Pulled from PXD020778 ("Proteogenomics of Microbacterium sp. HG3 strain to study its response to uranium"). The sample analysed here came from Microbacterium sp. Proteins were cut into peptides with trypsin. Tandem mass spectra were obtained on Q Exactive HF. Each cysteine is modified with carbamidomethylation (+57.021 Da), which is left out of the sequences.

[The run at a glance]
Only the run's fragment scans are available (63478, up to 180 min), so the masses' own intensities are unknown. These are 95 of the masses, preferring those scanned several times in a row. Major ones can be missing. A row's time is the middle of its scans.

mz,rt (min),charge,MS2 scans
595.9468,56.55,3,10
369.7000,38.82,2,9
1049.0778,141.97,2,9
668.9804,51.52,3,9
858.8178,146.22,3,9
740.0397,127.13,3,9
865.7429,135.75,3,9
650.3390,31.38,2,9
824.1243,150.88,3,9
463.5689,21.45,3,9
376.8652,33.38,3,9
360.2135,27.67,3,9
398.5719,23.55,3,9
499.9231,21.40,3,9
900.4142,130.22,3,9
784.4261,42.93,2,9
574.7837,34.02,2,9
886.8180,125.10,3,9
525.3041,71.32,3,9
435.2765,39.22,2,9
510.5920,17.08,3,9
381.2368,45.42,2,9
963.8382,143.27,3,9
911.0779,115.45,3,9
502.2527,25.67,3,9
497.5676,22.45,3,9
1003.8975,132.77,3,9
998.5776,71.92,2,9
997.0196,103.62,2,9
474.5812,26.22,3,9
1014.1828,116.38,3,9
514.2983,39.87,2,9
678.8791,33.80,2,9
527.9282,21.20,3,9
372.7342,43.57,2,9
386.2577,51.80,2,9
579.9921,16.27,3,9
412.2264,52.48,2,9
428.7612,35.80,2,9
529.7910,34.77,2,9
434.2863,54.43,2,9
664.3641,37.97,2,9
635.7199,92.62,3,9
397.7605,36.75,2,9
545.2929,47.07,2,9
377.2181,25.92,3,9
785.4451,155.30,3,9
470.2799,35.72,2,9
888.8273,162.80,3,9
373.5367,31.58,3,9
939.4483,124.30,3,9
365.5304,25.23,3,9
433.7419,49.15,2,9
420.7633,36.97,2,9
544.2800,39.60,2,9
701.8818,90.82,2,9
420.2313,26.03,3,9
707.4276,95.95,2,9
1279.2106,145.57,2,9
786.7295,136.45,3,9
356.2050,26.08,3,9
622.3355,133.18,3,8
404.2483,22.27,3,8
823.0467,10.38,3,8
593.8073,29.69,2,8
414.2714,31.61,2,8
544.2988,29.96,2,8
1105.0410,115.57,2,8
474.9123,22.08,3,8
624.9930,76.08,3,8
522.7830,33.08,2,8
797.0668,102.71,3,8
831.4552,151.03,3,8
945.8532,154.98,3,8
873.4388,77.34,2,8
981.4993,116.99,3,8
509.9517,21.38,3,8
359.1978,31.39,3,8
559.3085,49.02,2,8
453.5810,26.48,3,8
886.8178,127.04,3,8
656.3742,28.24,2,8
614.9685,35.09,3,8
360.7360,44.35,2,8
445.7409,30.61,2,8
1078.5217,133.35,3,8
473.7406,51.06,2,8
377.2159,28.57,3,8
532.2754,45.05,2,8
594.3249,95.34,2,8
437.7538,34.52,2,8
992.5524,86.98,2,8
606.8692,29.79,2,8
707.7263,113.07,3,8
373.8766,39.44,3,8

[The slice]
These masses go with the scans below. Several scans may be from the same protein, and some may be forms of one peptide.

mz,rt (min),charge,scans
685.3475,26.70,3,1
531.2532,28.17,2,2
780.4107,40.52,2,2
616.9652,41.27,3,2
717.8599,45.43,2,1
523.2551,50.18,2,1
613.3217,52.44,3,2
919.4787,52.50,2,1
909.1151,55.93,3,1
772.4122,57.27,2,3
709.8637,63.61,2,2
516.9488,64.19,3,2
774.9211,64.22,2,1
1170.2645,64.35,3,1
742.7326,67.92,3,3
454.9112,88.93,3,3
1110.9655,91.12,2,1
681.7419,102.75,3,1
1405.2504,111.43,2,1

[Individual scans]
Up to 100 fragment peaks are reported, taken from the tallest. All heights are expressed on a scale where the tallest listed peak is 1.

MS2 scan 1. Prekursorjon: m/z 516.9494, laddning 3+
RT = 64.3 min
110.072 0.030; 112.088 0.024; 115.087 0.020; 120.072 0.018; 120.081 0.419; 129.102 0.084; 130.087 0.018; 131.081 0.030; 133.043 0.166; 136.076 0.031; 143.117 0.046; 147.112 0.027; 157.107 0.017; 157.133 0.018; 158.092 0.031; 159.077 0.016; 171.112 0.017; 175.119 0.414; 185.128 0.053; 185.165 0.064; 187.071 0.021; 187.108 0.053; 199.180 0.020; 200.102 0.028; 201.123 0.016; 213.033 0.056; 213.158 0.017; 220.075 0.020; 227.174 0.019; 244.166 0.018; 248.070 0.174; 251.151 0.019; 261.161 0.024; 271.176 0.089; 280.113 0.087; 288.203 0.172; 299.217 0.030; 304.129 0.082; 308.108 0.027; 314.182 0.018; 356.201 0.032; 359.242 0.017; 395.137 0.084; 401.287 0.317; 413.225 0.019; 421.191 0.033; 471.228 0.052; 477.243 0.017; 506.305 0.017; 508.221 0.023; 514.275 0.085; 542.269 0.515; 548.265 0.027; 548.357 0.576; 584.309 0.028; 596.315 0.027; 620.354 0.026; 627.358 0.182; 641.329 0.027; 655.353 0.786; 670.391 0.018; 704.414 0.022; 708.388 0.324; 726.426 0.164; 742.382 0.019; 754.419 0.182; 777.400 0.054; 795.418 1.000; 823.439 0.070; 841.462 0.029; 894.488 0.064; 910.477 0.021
Ions assigned: 175.119: y1; 288.203: y2; 401.287: y3; 548.357: y4; 708.388: y5; 795.418: y6; 894.488: y7; 200.102: b2; 356.201: b3; 413.225: b4; 542.269: b5; 655.353: b6; 754.419: b7; 157.107: y1-H2O; 158.092: y1-NH3; 271.176: y2-NH3; 823.439: b8-H2O; 514.275: a5; 627.358: a6; 726.426: a7; 159.077: int GE-CO; 185.165: int LV-CO; 187.071: int GE; 187.108: int VS; 199.180: int LL-CO; 213.158: int LV; 220.075: int SC-CO; 227.174: int LL; 248.070: int SC; 261.161: int FL; 280.113: int CF-CO; 308.108: int CF; 395.137: int SCF; 421.191: int CFL; 471.228: int QRGE; 508.221: int SCFL; 112.088: imm R-NH3; 120.081: imm F; 133.043: imm C(cam)
Proposed sequence: AQRGELVSCFLLR (high, 99%)
Protein: Ribonucleoside-diphosphate reductase (nrdE, A0AAJ5VEI5, Microbacterium maritypicum)

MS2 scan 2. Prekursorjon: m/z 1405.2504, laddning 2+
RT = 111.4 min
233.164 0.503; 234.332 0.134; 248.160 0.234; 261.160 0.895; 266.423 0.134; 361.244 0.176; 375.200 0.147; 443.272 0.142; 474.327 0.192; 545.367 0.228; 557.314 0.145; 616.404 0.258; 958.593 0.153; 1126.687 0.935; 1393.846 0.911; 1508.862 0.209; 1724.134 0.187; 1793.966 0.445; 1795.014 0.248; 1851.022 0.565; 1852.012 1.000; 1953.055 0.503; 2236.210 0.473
Ions assigned: 248.160: y2; 361.244: y3; 474.327: y4; 545.367: y5; 616.404: y6; 958.593: y10; 1126.687: y12; 1393.846: y15; 1508.862: y16; 1851.022: y20; 261.160: b2; 443.272: b4-H2O; 557.314: b5-H2O; 233.164: a2; 1852.012: y20 iso1
Proposed sequence: FIVTNPDATGPSTDGPLPATGAIAALITK (fairly high, 90%)
Protein: HAD-IIA family hydrolase (PWF71_15635, A0AAJ5VAK9, Microbacterium maritypicum)

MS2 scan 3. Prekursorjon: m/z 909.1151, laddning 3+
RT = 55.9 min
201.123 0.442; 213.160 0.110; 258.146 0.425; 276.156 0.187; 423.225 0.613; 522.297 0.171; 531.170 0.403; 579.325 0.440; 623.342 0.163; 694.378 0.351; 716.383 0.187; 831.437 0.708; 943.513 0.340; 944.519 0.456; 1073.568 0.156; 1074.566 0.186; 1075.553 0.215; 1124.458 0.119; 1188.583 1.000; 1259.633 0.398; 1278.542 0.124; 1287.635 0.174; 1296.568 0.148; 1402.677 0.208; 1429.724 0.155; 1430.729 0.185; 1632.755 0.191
Ions assigned: 522.297: y4; 579.325: y5; 716.383: y6; 943.513: y8; 1074.566: y9; 1259.633: y11; 1429.724: y13; 201.123: b2; 1632.755: b16-H2O; 944.519: y8 iso1; 1430.729: y13 iso1
Proposed sequence: SIEDGNDRSHAIGLGQMNLHGYLAR isolated at M+1 (medium, 80%) or SIEDGN[Deamidated]DRSHAIGLGQMNLHGYLAR (very low, 10%)
Protein: Ribonucleoside-diphosphate reductase (nrdE, A0AAJ5VEI5, Microbacterium maritypicum)

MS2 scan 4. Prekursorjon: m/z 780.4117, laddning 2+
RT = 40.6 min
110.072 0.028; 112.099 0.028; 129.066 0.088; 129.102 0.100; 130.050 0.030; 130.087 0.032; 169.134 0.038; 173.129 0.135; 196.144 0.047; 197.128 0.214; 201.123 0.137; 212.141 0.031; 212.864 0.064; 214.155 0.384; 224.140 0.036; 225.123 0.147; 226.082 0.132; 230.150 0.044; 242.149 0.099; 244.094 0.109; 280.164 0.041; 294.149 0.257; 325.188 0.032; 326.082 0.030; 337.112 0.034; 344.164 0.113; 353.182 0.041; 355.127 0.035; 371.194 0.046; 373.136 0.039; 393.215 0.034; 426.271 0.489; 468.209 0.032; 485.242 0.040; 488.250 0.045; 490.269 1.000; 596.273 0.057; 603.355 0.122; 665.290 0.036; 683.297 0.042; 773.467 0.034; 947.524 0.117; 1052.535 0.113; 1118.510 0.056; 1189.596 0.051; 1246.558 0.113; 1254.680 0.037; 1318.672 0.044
Ions assigned: 294.149: y2; 393.215: y3; 490.269: y4; 603.355: y5; 773.467: y7; 947.524: y9; 1318.672: y12; 242.149: b2; 371.194: b3; 485.242: b4; 129.102: y1-H2O; 130.087: y1-NH3; 230.150: y2-CH4SO; 426.271: y4-CH4SO; 1254.680: y12-CH4SO; 224.140: b2-H2O; 225.123: b2-NH3; 353.182: b3-H2O; 468.209: b4-NH3; 596.273: b5-NH3; 683.297: b6-NH3; 1052.535: b10-H2O; 214.155: a2; 169.134: int PV-CO; 197.128: int PV; 226.082: int EN-H2O; 244.094: int EN; 344.164: int PVM[Oxidation]
Proposed sequence: QIENQSSGIIPVM[Oxidation]K (high, 99%)
Protein: Ribonucleoside-diphosphate reductase (nrdE, A0AAJ5VEI5, Microbacterium maritypicum)

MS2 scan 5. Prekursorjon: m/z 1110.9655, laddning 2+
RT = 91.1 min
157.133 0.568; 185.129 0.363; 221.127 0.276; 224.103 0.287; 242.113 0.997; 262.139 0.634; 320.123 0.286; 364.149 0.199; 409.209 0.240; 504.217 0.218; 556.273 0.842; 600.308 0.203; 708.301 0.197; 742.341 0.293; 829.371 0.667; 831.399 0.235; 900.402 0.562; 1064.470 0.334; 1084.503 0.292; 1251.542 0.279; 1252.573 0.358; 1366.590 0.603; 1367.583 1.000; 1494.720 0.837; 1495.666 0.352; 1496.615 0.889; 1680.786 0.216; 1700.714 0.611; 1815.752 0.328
Ions assigned: 262.139: y2; 409.209: y3; 556.273: y4; 742.341: y6; 829.371: y7; 900.402: y8; 1251.542: y11; 1366.590: y12; 242.113: b3-H2O; 504.217: b5-H2O; 708.301: b7-H2O; 320.123: int FDG; 364.149: int TFD; 1367.583: y12 iso1
Proposed sequence: GTTFDGFEDSTYASGEFFDK (fairly high, 90%)
Protein: Ribonucleoside-diphosphate reductase (nrdE, A0AAJ5VEI5, Microbacterium maritypicum)

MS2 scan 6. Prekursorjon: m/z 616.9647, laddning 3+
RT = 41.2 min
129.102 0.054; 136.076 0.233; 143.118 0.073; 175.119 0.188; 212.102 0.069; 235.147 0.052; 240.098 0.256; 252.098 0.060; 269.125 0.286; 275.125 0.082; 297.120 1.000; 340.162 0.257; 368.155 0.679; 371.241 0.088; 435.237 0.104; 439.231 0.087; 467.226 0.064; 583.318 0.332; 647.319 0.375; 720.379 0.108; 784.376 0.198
Ions assigned: 175.119: y1; 435.237: y3; 647.319: y5; 784.376: y6; 240.098: b3; 297.120: b4; 368.155: b5; 467.226: b6; 371.241: y3-CH4SO; 583.318: y5-CH4SO; 720.379: y6-CH4SO; 212.102: a3; 269.125: a4; 340.162: a5; 439.231: a6; 275.125: int HH; 136.076: imm Y
Proposed sequence: [Gln->pyro-Glu]-QGAGAVYLNAHHPDIM[Oxidation]R (high, 99%)
Protein: Ribonucleoside-diphosphate reductase (nrdE, A0AAJ5VEI5, Microbacterium maritypicum)

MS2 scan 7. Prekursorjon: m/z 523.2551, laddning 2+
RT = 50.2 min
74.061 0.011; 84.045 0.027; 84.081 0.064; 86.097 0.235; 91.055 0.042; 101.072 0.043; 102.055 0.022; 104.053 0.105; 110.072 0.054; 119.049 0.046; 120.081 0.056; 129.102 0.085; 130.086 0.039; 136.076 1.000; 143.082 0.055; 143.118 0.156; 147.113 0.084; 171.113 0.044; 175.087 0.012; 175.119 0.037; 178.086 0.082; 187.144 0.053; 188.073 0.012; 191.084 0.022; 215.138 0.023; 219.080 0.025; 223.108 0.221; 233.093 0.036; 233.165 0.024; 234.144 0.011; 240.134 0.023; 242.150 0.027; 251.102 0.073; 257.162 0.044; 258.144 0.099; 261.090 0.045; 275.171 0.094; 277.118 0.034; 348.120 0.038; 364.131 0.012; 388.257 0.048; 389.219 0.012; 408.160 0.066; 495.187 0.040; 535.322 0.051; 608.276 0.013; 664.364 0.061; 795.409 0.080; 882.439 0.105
Ions assigned: 147.113: y1; 275.171: y2; 388.257: y3; 535.322: y4; 664.364: y5; 795.409: y6; 882.439: y7; 251.102: b2; 129.102: y1-H2O; 130.086: y1-NH3; 257.162: y2-H2O; 258.144: y2-NH3; 233.093: b2-H2O; 364.131: b3-H2O; 223.108: a2; 191.084: int SM-CO; 219.080: int SM; 242.150: int IQ; 261.090: int ME; 277.118: int EF; 348.120: int SME; 389.219: int FIQ; 408.160: int MEF; 495.187: int SMEF; 84.045: imm E-H2O; 84.081: imm K-NH3; 86.097: imm L/I; 101.072: imm Q; 102.055: imm E; 104.053: imm M; 120.081: imm F; 136.076: imm Y
Proposed sequence: YSMEFIQK (high, 99%)
Protein: Ribonucleoside-diphosphate reductase (nrdE, A0AAJ5VEI5, Microbacterium maritypicum)

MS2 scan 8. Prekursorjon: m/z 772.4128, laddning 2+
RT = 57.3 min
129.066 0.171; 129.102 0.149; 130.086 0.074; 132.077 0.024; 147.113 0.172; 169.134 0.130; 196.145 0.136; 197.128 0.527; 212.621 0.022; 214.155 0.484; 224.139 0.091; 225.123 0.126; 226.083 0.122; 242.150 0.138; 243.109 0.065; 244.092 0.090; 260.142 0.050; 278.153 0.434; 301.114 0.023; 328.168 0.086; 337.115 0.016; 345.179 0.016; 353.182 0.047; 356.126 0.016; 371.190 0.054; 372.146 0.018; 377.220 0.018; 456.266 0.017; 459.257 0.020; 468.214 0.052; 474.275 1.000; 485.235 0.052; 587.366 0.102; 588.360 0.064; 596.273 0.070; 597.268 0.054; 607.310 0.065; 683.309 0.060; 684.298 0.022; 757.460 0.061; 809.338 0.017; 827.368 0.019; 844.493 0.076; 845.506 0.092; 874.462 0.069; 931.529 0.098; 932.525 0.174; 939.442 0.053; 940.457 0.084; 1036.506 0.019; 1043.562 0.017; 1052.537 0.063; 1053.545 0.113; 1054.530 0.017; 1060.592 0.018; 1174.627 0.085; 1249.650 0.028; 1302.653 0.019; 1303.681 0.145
Against scan 4, the neutral mass is about 16.00 Da lighter. Recurring here: scan 4's b2, b3 and b4. Moved by the same mass: scan 4's y2 to 278.153, y3 to 377.220, y4 to 474.275, y5 to 587.366, y7 to 757.460.
Ions assigned: 147.113: y1; 278.153: y2; 377.220: y3; 474.275: y4; 587.366: y5; 757.460: y7; 844.493: y8; 931.529: y9; 1302.653: y12; 242.150: b2; 371.190: b3; 485.235: b4; 129.102: y1-H2O; 130.086: y1-NH3; 260.142: y2-H2O; 456.266: y4-H2O; 224.139: b2-H2O; 225.123: b2-NH3; 353.182: b3-H2O; 468.214: b4-NH3; 596.273: b5-NH3; 683.309: b6-NH3; 939.442: b9-H2O; 1052.537: b10-H2O; 1249.650: b12-NH3; 214.155: a2; 169.134: int PV-CO; 197.128: int PV; 226.083: int EN-H2O; 243.109: int NQ; 244.092: int EN; 328.168: int PVM; 345.179: int SSGI
Proposed sequence: QIENQSSGIIPVMK (high, 99%)
Protein: Ribonucleoside-diphosphate reductase (nrdE, A0AAJ5VEI5, Microbacterium maritypicum)

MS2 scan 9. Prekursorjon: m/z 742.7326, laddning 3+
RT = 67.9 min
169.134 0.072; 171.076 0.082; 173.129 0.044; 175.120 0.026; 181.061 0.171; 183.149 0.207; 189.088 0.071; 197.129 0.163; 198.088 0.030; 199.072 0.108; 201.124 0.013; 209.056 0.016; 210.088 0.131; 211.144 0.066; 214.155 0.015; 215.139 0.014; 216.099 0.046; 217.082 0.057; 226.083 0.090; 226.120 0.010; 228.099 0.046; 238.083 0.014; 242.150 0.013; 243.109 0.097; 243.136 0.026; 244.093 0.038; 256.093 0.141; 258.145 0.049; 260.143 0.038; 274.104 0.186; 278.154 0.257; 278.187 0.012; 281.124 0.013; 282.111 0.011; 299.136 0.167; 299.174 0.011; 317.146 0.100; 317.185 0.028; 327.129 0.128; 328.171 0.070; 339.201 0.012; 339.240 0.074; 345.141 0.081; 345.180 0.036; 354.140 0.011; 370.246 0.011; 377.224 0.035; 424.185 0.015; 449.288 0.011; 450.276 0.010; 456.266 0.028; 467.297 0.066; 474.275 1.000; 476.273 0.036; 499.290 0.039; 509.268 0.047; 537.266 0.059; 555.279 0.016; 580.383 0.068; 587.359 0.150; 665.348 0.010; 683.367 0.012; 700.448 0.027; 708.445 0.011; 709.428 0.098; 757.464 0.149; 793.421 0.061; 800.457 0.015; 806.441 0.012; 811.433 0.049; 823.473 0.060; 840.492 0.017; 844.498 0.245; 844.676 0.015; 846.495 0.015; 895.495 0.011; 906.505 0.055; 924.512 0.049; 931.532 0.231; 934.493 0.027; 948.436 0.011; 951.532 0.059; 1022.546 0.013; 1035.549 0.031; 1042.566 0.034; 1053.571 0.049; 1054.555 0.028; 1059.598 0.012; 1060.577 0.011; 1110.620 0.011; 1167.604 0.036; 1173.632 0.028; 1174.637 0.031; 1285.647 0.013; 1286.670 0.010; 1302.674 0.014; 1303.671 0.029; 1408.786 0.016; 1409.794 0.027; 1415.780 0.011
Against scan 8, this peptide measures about 682.36 Da heavier. Shared peaks include scan 8's y2, y3, y4, y5, y7, y8, y9 and y12. Shifted by that mass: scan 8's b2 to 924.512 (b9 here), b4 to 1167.604 (b11 here).
Ions assigned: 278.154: y2; 377.224: y3; 474.275: y4; 587.359: y5; 700.448: y6; 757.464: y7; 844.498: y8; 931.532: y9; 1059.598: y10; 1173.632: y11; 1302.674: y12; 217.082: b2; 274.104: b3; 345.141: b4; 555.279: b6; 811.433: b8; 924.512: b9; 1167.604: b11; 260.143: y2-H2O; 456.266: y4-H2O; 1042.566: y10-NH3; 1285.647: y12-NH3; 199.072: b2-H2O; 256.093: b3-H2O; 327.129: b4-H2O; 424.185: b5-H2O; 537.266: b6-H2O; 793.421: b8-H2O; 906.505: b9-H2O; 1035.549: b10-H2O; 189.088: a2; 317.146: a4; 169.134: int PV-CO; 183.149: int PI-CO; 197.129: int PV; 198.088: int QS-H2O; 211.144: int PI; 214.155: int QI-CO; 215.139: int IE-CO; 216.099: int QS; 226.083: int EN-H2O; 226.120: int GAP; 242.150: int QI; 243.109: int NQ; 243.136: int IE; 244.093: int EN; 258.145: int SGI; 328.171: int PVM; 339.201: int GAPI; 339.240: int PIK; 345.180: int SSGI; 370.246: int IKQ; 467.297: int PIKQ; 499.290: int KQIE; 580.383: int PIKQI; 709.428: int PIKQIE; 1174.637: y11 iso1
Proposed sequence: ESGAPIKQIENQSSGIIPVMK (high, 99%)
Protein: Ribonucleoside-diphosphate reductase (nrdE, A0AAJ5VEI5, Microbacterium maritypicum)

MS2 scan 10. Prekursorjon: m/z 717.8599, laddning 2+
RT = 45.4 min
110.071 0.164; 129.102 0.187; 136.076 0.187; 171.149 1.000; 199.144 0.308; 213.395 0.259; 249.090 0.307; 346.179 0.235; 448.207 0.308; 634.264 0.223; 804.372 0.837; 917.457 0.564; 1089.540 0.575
Ions assigned: 448.207: y4; 634.264: y6; 804.372: y8; 917.457: y9; 1089.540: y11; 199.144: b2; 346.179: b3; 129.102: y1-H2O; 171.149: a2; 249.090: int M[Oxidation]T
Proposed sequence: VVM[Oxidation]TALGLADGDEK (fairly high, 90%)
Protein: Ribonucleoside-diphosphate reductase (nrdE, A0AAJ5VEI5, Microbacterium maritypicum)

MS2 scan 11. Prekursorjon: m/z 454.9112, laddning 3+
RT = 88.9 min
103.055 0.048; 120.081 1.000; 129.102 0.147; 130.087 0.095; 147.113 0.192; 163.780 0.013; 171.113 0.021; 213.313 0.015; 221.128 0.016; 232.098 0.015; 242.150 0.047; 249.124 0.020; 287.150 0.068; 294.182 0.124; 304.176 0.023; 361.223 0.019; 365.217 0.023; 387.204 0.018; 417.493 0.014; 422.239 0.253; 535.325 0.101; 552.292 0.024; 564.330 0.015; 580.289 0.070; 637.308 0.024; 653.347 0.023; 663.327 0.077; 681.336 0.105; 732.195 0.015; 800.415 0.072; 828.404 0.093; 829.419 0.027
Ions assigned: 147.113: y1; 294.182: y2; 365.217: y3; 422.239: y4; 535.325: y5; 304.176: b2; 580.289: b4; 681.336: b5; 828.404: b6; 129.102: y1-H2O; 130.087: y1-NH3; 287.150: b2-NH3; 663.327: b5-H2O; 552.292: a4; 800.415: a6; 171.113: int LG; 221.128: int TF-CO; 242.150: int LGA; 249.124: int TF; 120.081: imm F
Proposed sequence: FRFETFLGAFK (high, 99%)
Protein: Ribonucleoside-diphosphate reductase (nrdE, A0AAJ5VEI5, Microbacterium maritypicum)

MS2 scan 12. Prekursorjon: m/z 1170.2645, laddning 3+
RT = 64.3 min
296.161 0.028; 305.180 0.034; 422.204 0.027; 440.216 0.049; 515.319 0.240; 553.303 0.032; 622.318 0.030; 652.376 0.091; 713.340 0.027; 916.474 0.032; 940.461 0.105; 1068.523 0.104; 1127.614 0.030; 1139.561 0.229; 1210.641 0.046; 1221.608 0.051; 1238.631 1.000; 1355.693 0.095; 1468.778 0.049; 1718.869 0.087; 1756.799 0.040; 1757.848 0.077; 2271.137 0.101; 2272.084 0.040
Ions assigned: 305.180: y3; 515.319: y5; 652.376: y6; 1127.614: y11; 1355.693: y13; 1468.778: y14; 1718.869: y16; 916.474: y17++; 2271.137: y22; 713.340: b6; 940.461: b8; 1068.523: b9; 1139.561: b10; 1238.631: b11; 1221.608: b11-NH3; 1210.641: a11; 296.161: int PPT; 440.216: int PPTGS
Proposed sequence: HGIYNQNLQAVPPTGSISYINNSTSSIHPIASK (fairly high, 90%)
Protein: Ribonucleoside-diphosphate reductase (nrdE, A0AAJ5VEI5, Microbacterium maritypicum)

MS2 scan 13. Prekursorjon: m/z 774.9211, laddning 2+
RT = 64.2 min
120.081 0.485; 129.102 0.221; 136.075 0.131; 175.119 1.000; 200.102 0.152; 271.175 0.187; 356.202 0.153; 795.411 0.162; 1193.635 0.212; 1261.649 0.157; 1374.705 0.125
The same neutral mass as scan 1, at another charge and at about the same time. The peaks in common include scan 1's b2, b3, y1 and y6.
Ions assigned: 175.119: y1; 795.411: y6; 1193.635: y10; 200.102: b2; 356.202: b3; 1261.649: b11; 1374.705: b12; 271.175: y2-NH3; 120.081: imm F
Proposed sequence: AQRGELVSCFLLR (fairly high, 90%)
Protein: Ribonucleoside-diphosphate reductase (nrdE, A0AAJ5VEI5, Microbacterium maritypicum)

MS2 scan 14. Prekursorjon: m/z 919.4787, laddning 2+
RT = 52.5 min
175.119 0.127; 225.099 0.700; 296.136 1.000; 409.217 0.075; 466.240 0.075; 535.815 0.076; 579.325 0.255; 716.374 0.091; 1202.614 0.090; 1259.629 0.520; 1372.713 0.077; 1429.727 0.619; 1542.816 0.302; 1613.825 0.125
Ions assigned: 175.119: y1; 716.374: y6; 1202.614: y10; 1372.713: y12; 1429.727: y13; 1542.816: y14; 225.099: b2; 296.136: b3; 409.217: b4; 466.240: b5; 579.325: b6; 1259.629: b12
Proposed sequence: SHAIGLGQMNLHGYLAR (high, 99%)
Protein: Ribonucleoside-diphosphate reductase (nrdE, A0AAJ5VEI5, Microbacterium maritypicum)

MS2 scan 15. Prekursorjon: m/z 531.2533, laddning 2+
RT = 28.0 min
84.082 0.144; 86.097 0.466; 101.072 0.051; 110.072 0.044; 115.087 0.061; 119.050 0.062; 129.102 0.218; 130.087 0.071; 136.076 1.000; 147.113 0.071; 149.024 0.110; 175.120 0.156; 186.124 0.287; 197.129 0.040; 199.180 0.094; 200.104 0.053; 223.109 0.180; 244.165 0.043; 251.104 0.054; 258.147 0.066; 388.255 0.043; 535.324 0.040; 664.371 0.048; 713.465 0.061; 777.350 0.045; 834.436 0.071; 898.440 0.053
Relative to scan 7, the neutral mass is about 16.00 Da heavier. Recurring here: that scan's b2, y1, y3, y4 and y5. Shifted by that mass: scan 7's y7 to 898.440.
Ions assigned: 147.113: y1; 388.255: y3; 535.324: y4; 664.371: y5; 898.440: y7; 251.104: b2; 129.102: y1-H2O; 130.087: y1-NH3; 258.147: y2-NH3; 834.436: y7-CH4SO; 223.109: a2; 84.082: imm K-NH3; 86.097: imm L/I; 101.072: imm Q; 136.076: imm Y
Proposed sequence: YSM[Oxidation]EFIQK (high, 99%)
Protein: Ribonucleoside-diphosphate reductase (nrdE, A0AAJ5VEI5, Microbacterium maritypicum)

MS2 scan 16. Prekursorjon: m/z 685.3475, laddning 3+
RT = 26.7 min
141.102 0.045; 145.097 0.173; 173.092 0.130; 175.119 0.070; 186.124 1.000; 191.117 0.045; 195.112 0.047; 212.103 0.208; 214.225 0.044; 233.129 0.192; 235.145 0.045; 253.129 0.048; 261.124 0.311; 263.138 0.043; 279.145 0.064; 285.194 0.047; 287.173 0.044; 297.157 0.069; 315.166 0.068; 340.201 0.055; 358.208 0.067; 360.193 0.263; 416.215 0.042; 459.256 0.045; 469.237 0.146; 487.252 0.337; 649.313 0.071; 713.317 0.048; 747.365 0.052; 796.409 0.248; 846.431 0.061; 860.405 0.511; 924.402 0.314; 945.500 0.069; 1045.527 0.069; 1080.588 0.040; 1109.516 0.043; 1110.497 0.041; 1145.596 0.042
Ions assigned: 175.119: y1; 713.317: y5; 924.402: y7; 1109.516: y9; 173.092: b2; 358.208: b4; 487.252: b5; 747.365: b7; 846.431: b8; 945.500: b9; 649.313: y5-CH4SO; 860.405: y7-CH4SO; 1045.527: y9-CH4SO; 212.103: b3-H2O; 340.201: b4-H2O; 469.237: b5-H2O; 145.097: a2; 459.256: a5; 285.194: int VGK; 287.173: int TGK; 297.157: int GKE-H2O; 315.166: int GKE; 360.193: int PYV; 416.215: int TGKE
Proposed sequence: ATGKEPYVVGKPNPM[Oxidation]M[Oxidation]FR (high, 99%)
Protein: HAD-IIA family hydrolase (PWF71_15635, A0AAJ5VAK9, Microbacterium maritypicum)

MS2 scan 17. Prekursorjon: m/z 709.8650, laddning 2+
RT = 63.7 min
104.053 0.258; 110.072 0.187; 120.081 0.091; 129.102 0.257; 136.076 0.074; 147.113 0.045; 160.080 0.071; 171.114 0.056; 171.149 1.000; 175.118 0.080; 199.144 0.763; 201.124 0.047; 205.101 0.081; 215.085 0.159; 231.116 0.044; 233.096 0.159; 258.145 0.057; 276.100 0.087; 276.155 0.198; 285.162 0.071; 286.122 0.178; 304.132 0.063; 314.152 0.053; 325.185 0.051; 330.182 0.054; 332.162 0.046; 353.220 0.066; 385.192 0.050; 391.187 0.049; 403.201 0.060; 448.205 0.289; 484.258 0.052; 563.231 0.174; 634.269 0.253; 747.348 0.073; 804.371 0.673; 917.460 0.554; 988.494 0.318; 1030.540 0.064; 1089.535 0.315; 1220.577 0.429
Relative to scan 10, the neutral mass is about 15.99 Da lighter. Recurring here: that scan's b2, y4, y6, y8, y9 and y11. Shifted by that mass: scan 10's b3 to 330.182.
Ions assigned: 147.113: y1; 276.155: y2; 391.187: y3; 448.205: y4; 563.231: y5; 634.269: y6; 747.348: y7; 804.371: y8; 917.460: y9; 988.494: y10; 1089.535: y11; 1220.577: y12; 199.144: b2; 330.182: b3; 129.102: y1-H2O; 258.145: y2-H2O; 484.258: b5-H2O; 171.149: a2; 171.114: int LG; 205.101: int MT-CO; 215.085: int MT-H2O; 231.116: int VM; 233.096: int MT; 286.122: int MTA-H2O; 304.132: int MTA; 314.152: int VMT-H2O; 332.162: int VMT; 403.201: int VMTA; 104.053: imm M
Proposed sequence: VVMTALGLADGDEK (high, 99%)
Protein: Ribonucleoside-diphosphate reductase (nrdE, A0AAJ5VEI5, Microbacterium maritypicum)

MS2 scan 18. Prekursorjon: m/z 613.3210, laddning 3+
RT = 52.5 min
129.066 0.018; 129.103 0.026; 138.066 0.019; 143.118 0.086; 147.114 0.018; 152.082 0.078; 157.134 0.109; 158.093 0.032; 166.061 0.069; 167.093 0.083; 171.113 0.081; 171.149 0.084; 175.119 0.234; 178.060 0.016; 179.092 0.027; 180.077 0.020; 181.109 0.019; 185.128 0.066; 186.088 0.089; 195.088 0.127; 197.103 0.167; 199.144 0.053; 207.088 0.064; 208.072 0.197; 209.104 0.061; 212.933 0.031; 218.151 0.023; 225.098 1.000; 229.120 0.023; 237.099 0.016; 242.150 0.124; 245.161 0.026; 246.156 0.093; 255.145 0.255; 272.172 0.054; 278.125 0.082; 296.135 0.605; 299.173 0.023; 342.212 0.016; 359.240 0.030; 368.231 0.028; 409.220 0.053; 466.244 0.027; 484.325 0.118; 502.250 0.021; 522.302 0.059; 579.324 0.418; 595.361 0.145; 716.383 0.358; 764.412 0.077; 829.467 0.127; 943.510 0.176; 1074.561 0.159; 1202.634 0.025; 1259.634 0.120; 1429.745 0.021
Same neutral mass as scan 14, at another charge and at about the same time. Recurring here: scan 14's b3, b4, b5, b6, b12, y1, y6 and y13.
Ions assigned: 175.119: y1; 246.156: y2; 359.240: y3; 522.302: y4; 716.383: y6; 829.467: y7; 943.510: y8; 1074.561: y9; 1429.745: y13; 225.098: b2; 296.135: b3; 409.220: b4; 466.244: b5; 579.324: b6; 764.412: b8; 1259.634: b12; 158.093: y1-NH3; 342.212: y3-NH3; 207.088: b2-H2O; 278.125: b3-H2O; 197.103: a2; 143.118: int IG-CO; 157.134: int AI-CO; 167.093: int HG-CO; 171.113: int IG; 181.109: int HA-CO; 185.128: int AI; 186.088: int GQ; 195.088: int HG; 209.104: int HA; 242.150: int AIG; 299.173: int LGQ
Proposed sequence: SHAIGLGQMNLHGYLAR (high, 99%)
Protein: Ribonucleoside-diphosphate reductase (nrdE, A0AAJ5VEI5, Microbacterium maritypicum)

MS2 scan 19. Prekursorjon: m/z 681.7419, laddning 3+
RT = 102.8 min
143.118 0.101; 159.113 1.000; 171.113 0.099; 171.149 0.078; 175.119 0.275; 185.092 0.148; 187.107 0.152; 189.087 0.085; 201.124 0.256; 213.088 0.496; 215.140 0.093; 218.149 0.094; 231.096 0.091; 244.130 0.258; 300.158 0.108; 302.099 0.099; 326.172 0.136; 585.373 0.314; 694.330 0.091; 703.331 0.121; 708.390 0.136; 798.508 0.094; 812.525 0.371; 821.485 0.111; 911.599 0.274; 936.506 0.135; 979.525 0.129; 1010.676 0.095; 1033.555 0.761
Ions assigned: 218.149: y2; 708.390: y6; 821.485: y7; 936.506: y8; 1033.555: y9; 812.525: b8; 911.599: b9; 1010.676: b10; 201.124: y2-NH3; 326.172: int PDI; 703.331: int PDITFE
Proposed sequence: IKTLSLGVVVPDITFELAK (fairly high, 90%)
Protein: Ribonucleoside-diphosphate reductase (nrdE, A0AAJ5VEI5, Microbacterium maritypicum)

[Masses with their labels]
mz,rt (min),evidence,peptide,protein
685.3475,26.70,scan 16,ATGKEPYVVGKPNPM[Oxidation]M[Oxidation]FR,HAD-IIA family hydrolase (A0AAJ5VAK9)
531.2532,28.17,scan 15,YSM[Oxidation]EFIQK,nrdE
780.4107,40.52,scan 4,QIENQSSGIIPVM[Oxidation]K,nrdE
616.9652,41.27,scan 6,[Gln->pyro-Glu]-QGAGAVYLNAHHPDIM[Oxidation]R,nrdE
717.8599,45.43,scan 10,VVM[Oxidation]TALGLADGDEK,nrdE
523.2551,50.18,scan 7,YSMEFIQK,nrdE
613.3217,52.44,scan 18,SHAIGLGQMNLHGYLAR,nrdE
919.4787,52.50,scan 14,SHAIGLGQMNLHGYLAR,nrdE
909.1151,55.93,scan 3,SIEDGNDRSHAIGLGQMNLHGYLAR isolated at M+1 (uncertain),nrdE
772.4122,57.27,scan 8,QIENQSSGIIPVMK,nrdE
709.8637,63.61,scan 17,VVMTALGLADGDEK,nrdE
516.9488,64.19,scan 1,AQRGELVSCFLLR,nrdE
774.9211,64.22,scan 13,AQRGELVSCFLLR,nrdE
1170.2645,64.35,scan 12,HGIYNQNLQAVPPTGSISYINNSTSSIHPIASK,nrdE
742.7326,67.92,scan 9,ESGAPIKQIENQSSGIIPVMK,nrdE
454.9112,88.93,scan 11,FRFETFLGAFK,nrdE
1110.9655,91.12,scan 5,GTTFDGFEDSTYASGEFFDK,nrdE
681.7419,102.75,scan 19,IKTLSLGVVVPDITFELAK,nrdE
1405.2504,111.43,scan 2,FIVTNPDATGPSTDGPLPATGAIAALITK,HAD-IIA family hydrolase (A0AAJ5VAK9)

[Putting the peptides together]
- Scans 1, 3, 4, 5, 6, 7, 8, 9, 10, 11, 12, 13, 14, 15, 17, 18 and 19: 12 peptides of Ribonucleoside-diphosphate reductase (nrdE, A0AAJ5VEI5, Microbacterium maritypicum). These scans cover residues 82-89, 99-109, 132-145, 172-184, 218-238, 254-270, 285-303, 458-482, 519-538 and 576-608 of its 714 residues.
- Scans 2 and 16: 2 peptides of HAD-IIA family hydrolase (PWF71_15635, A0AAJ5VAK9, Microbacterium maritypicum). These scans cover residues 145-191 of its 270 residues.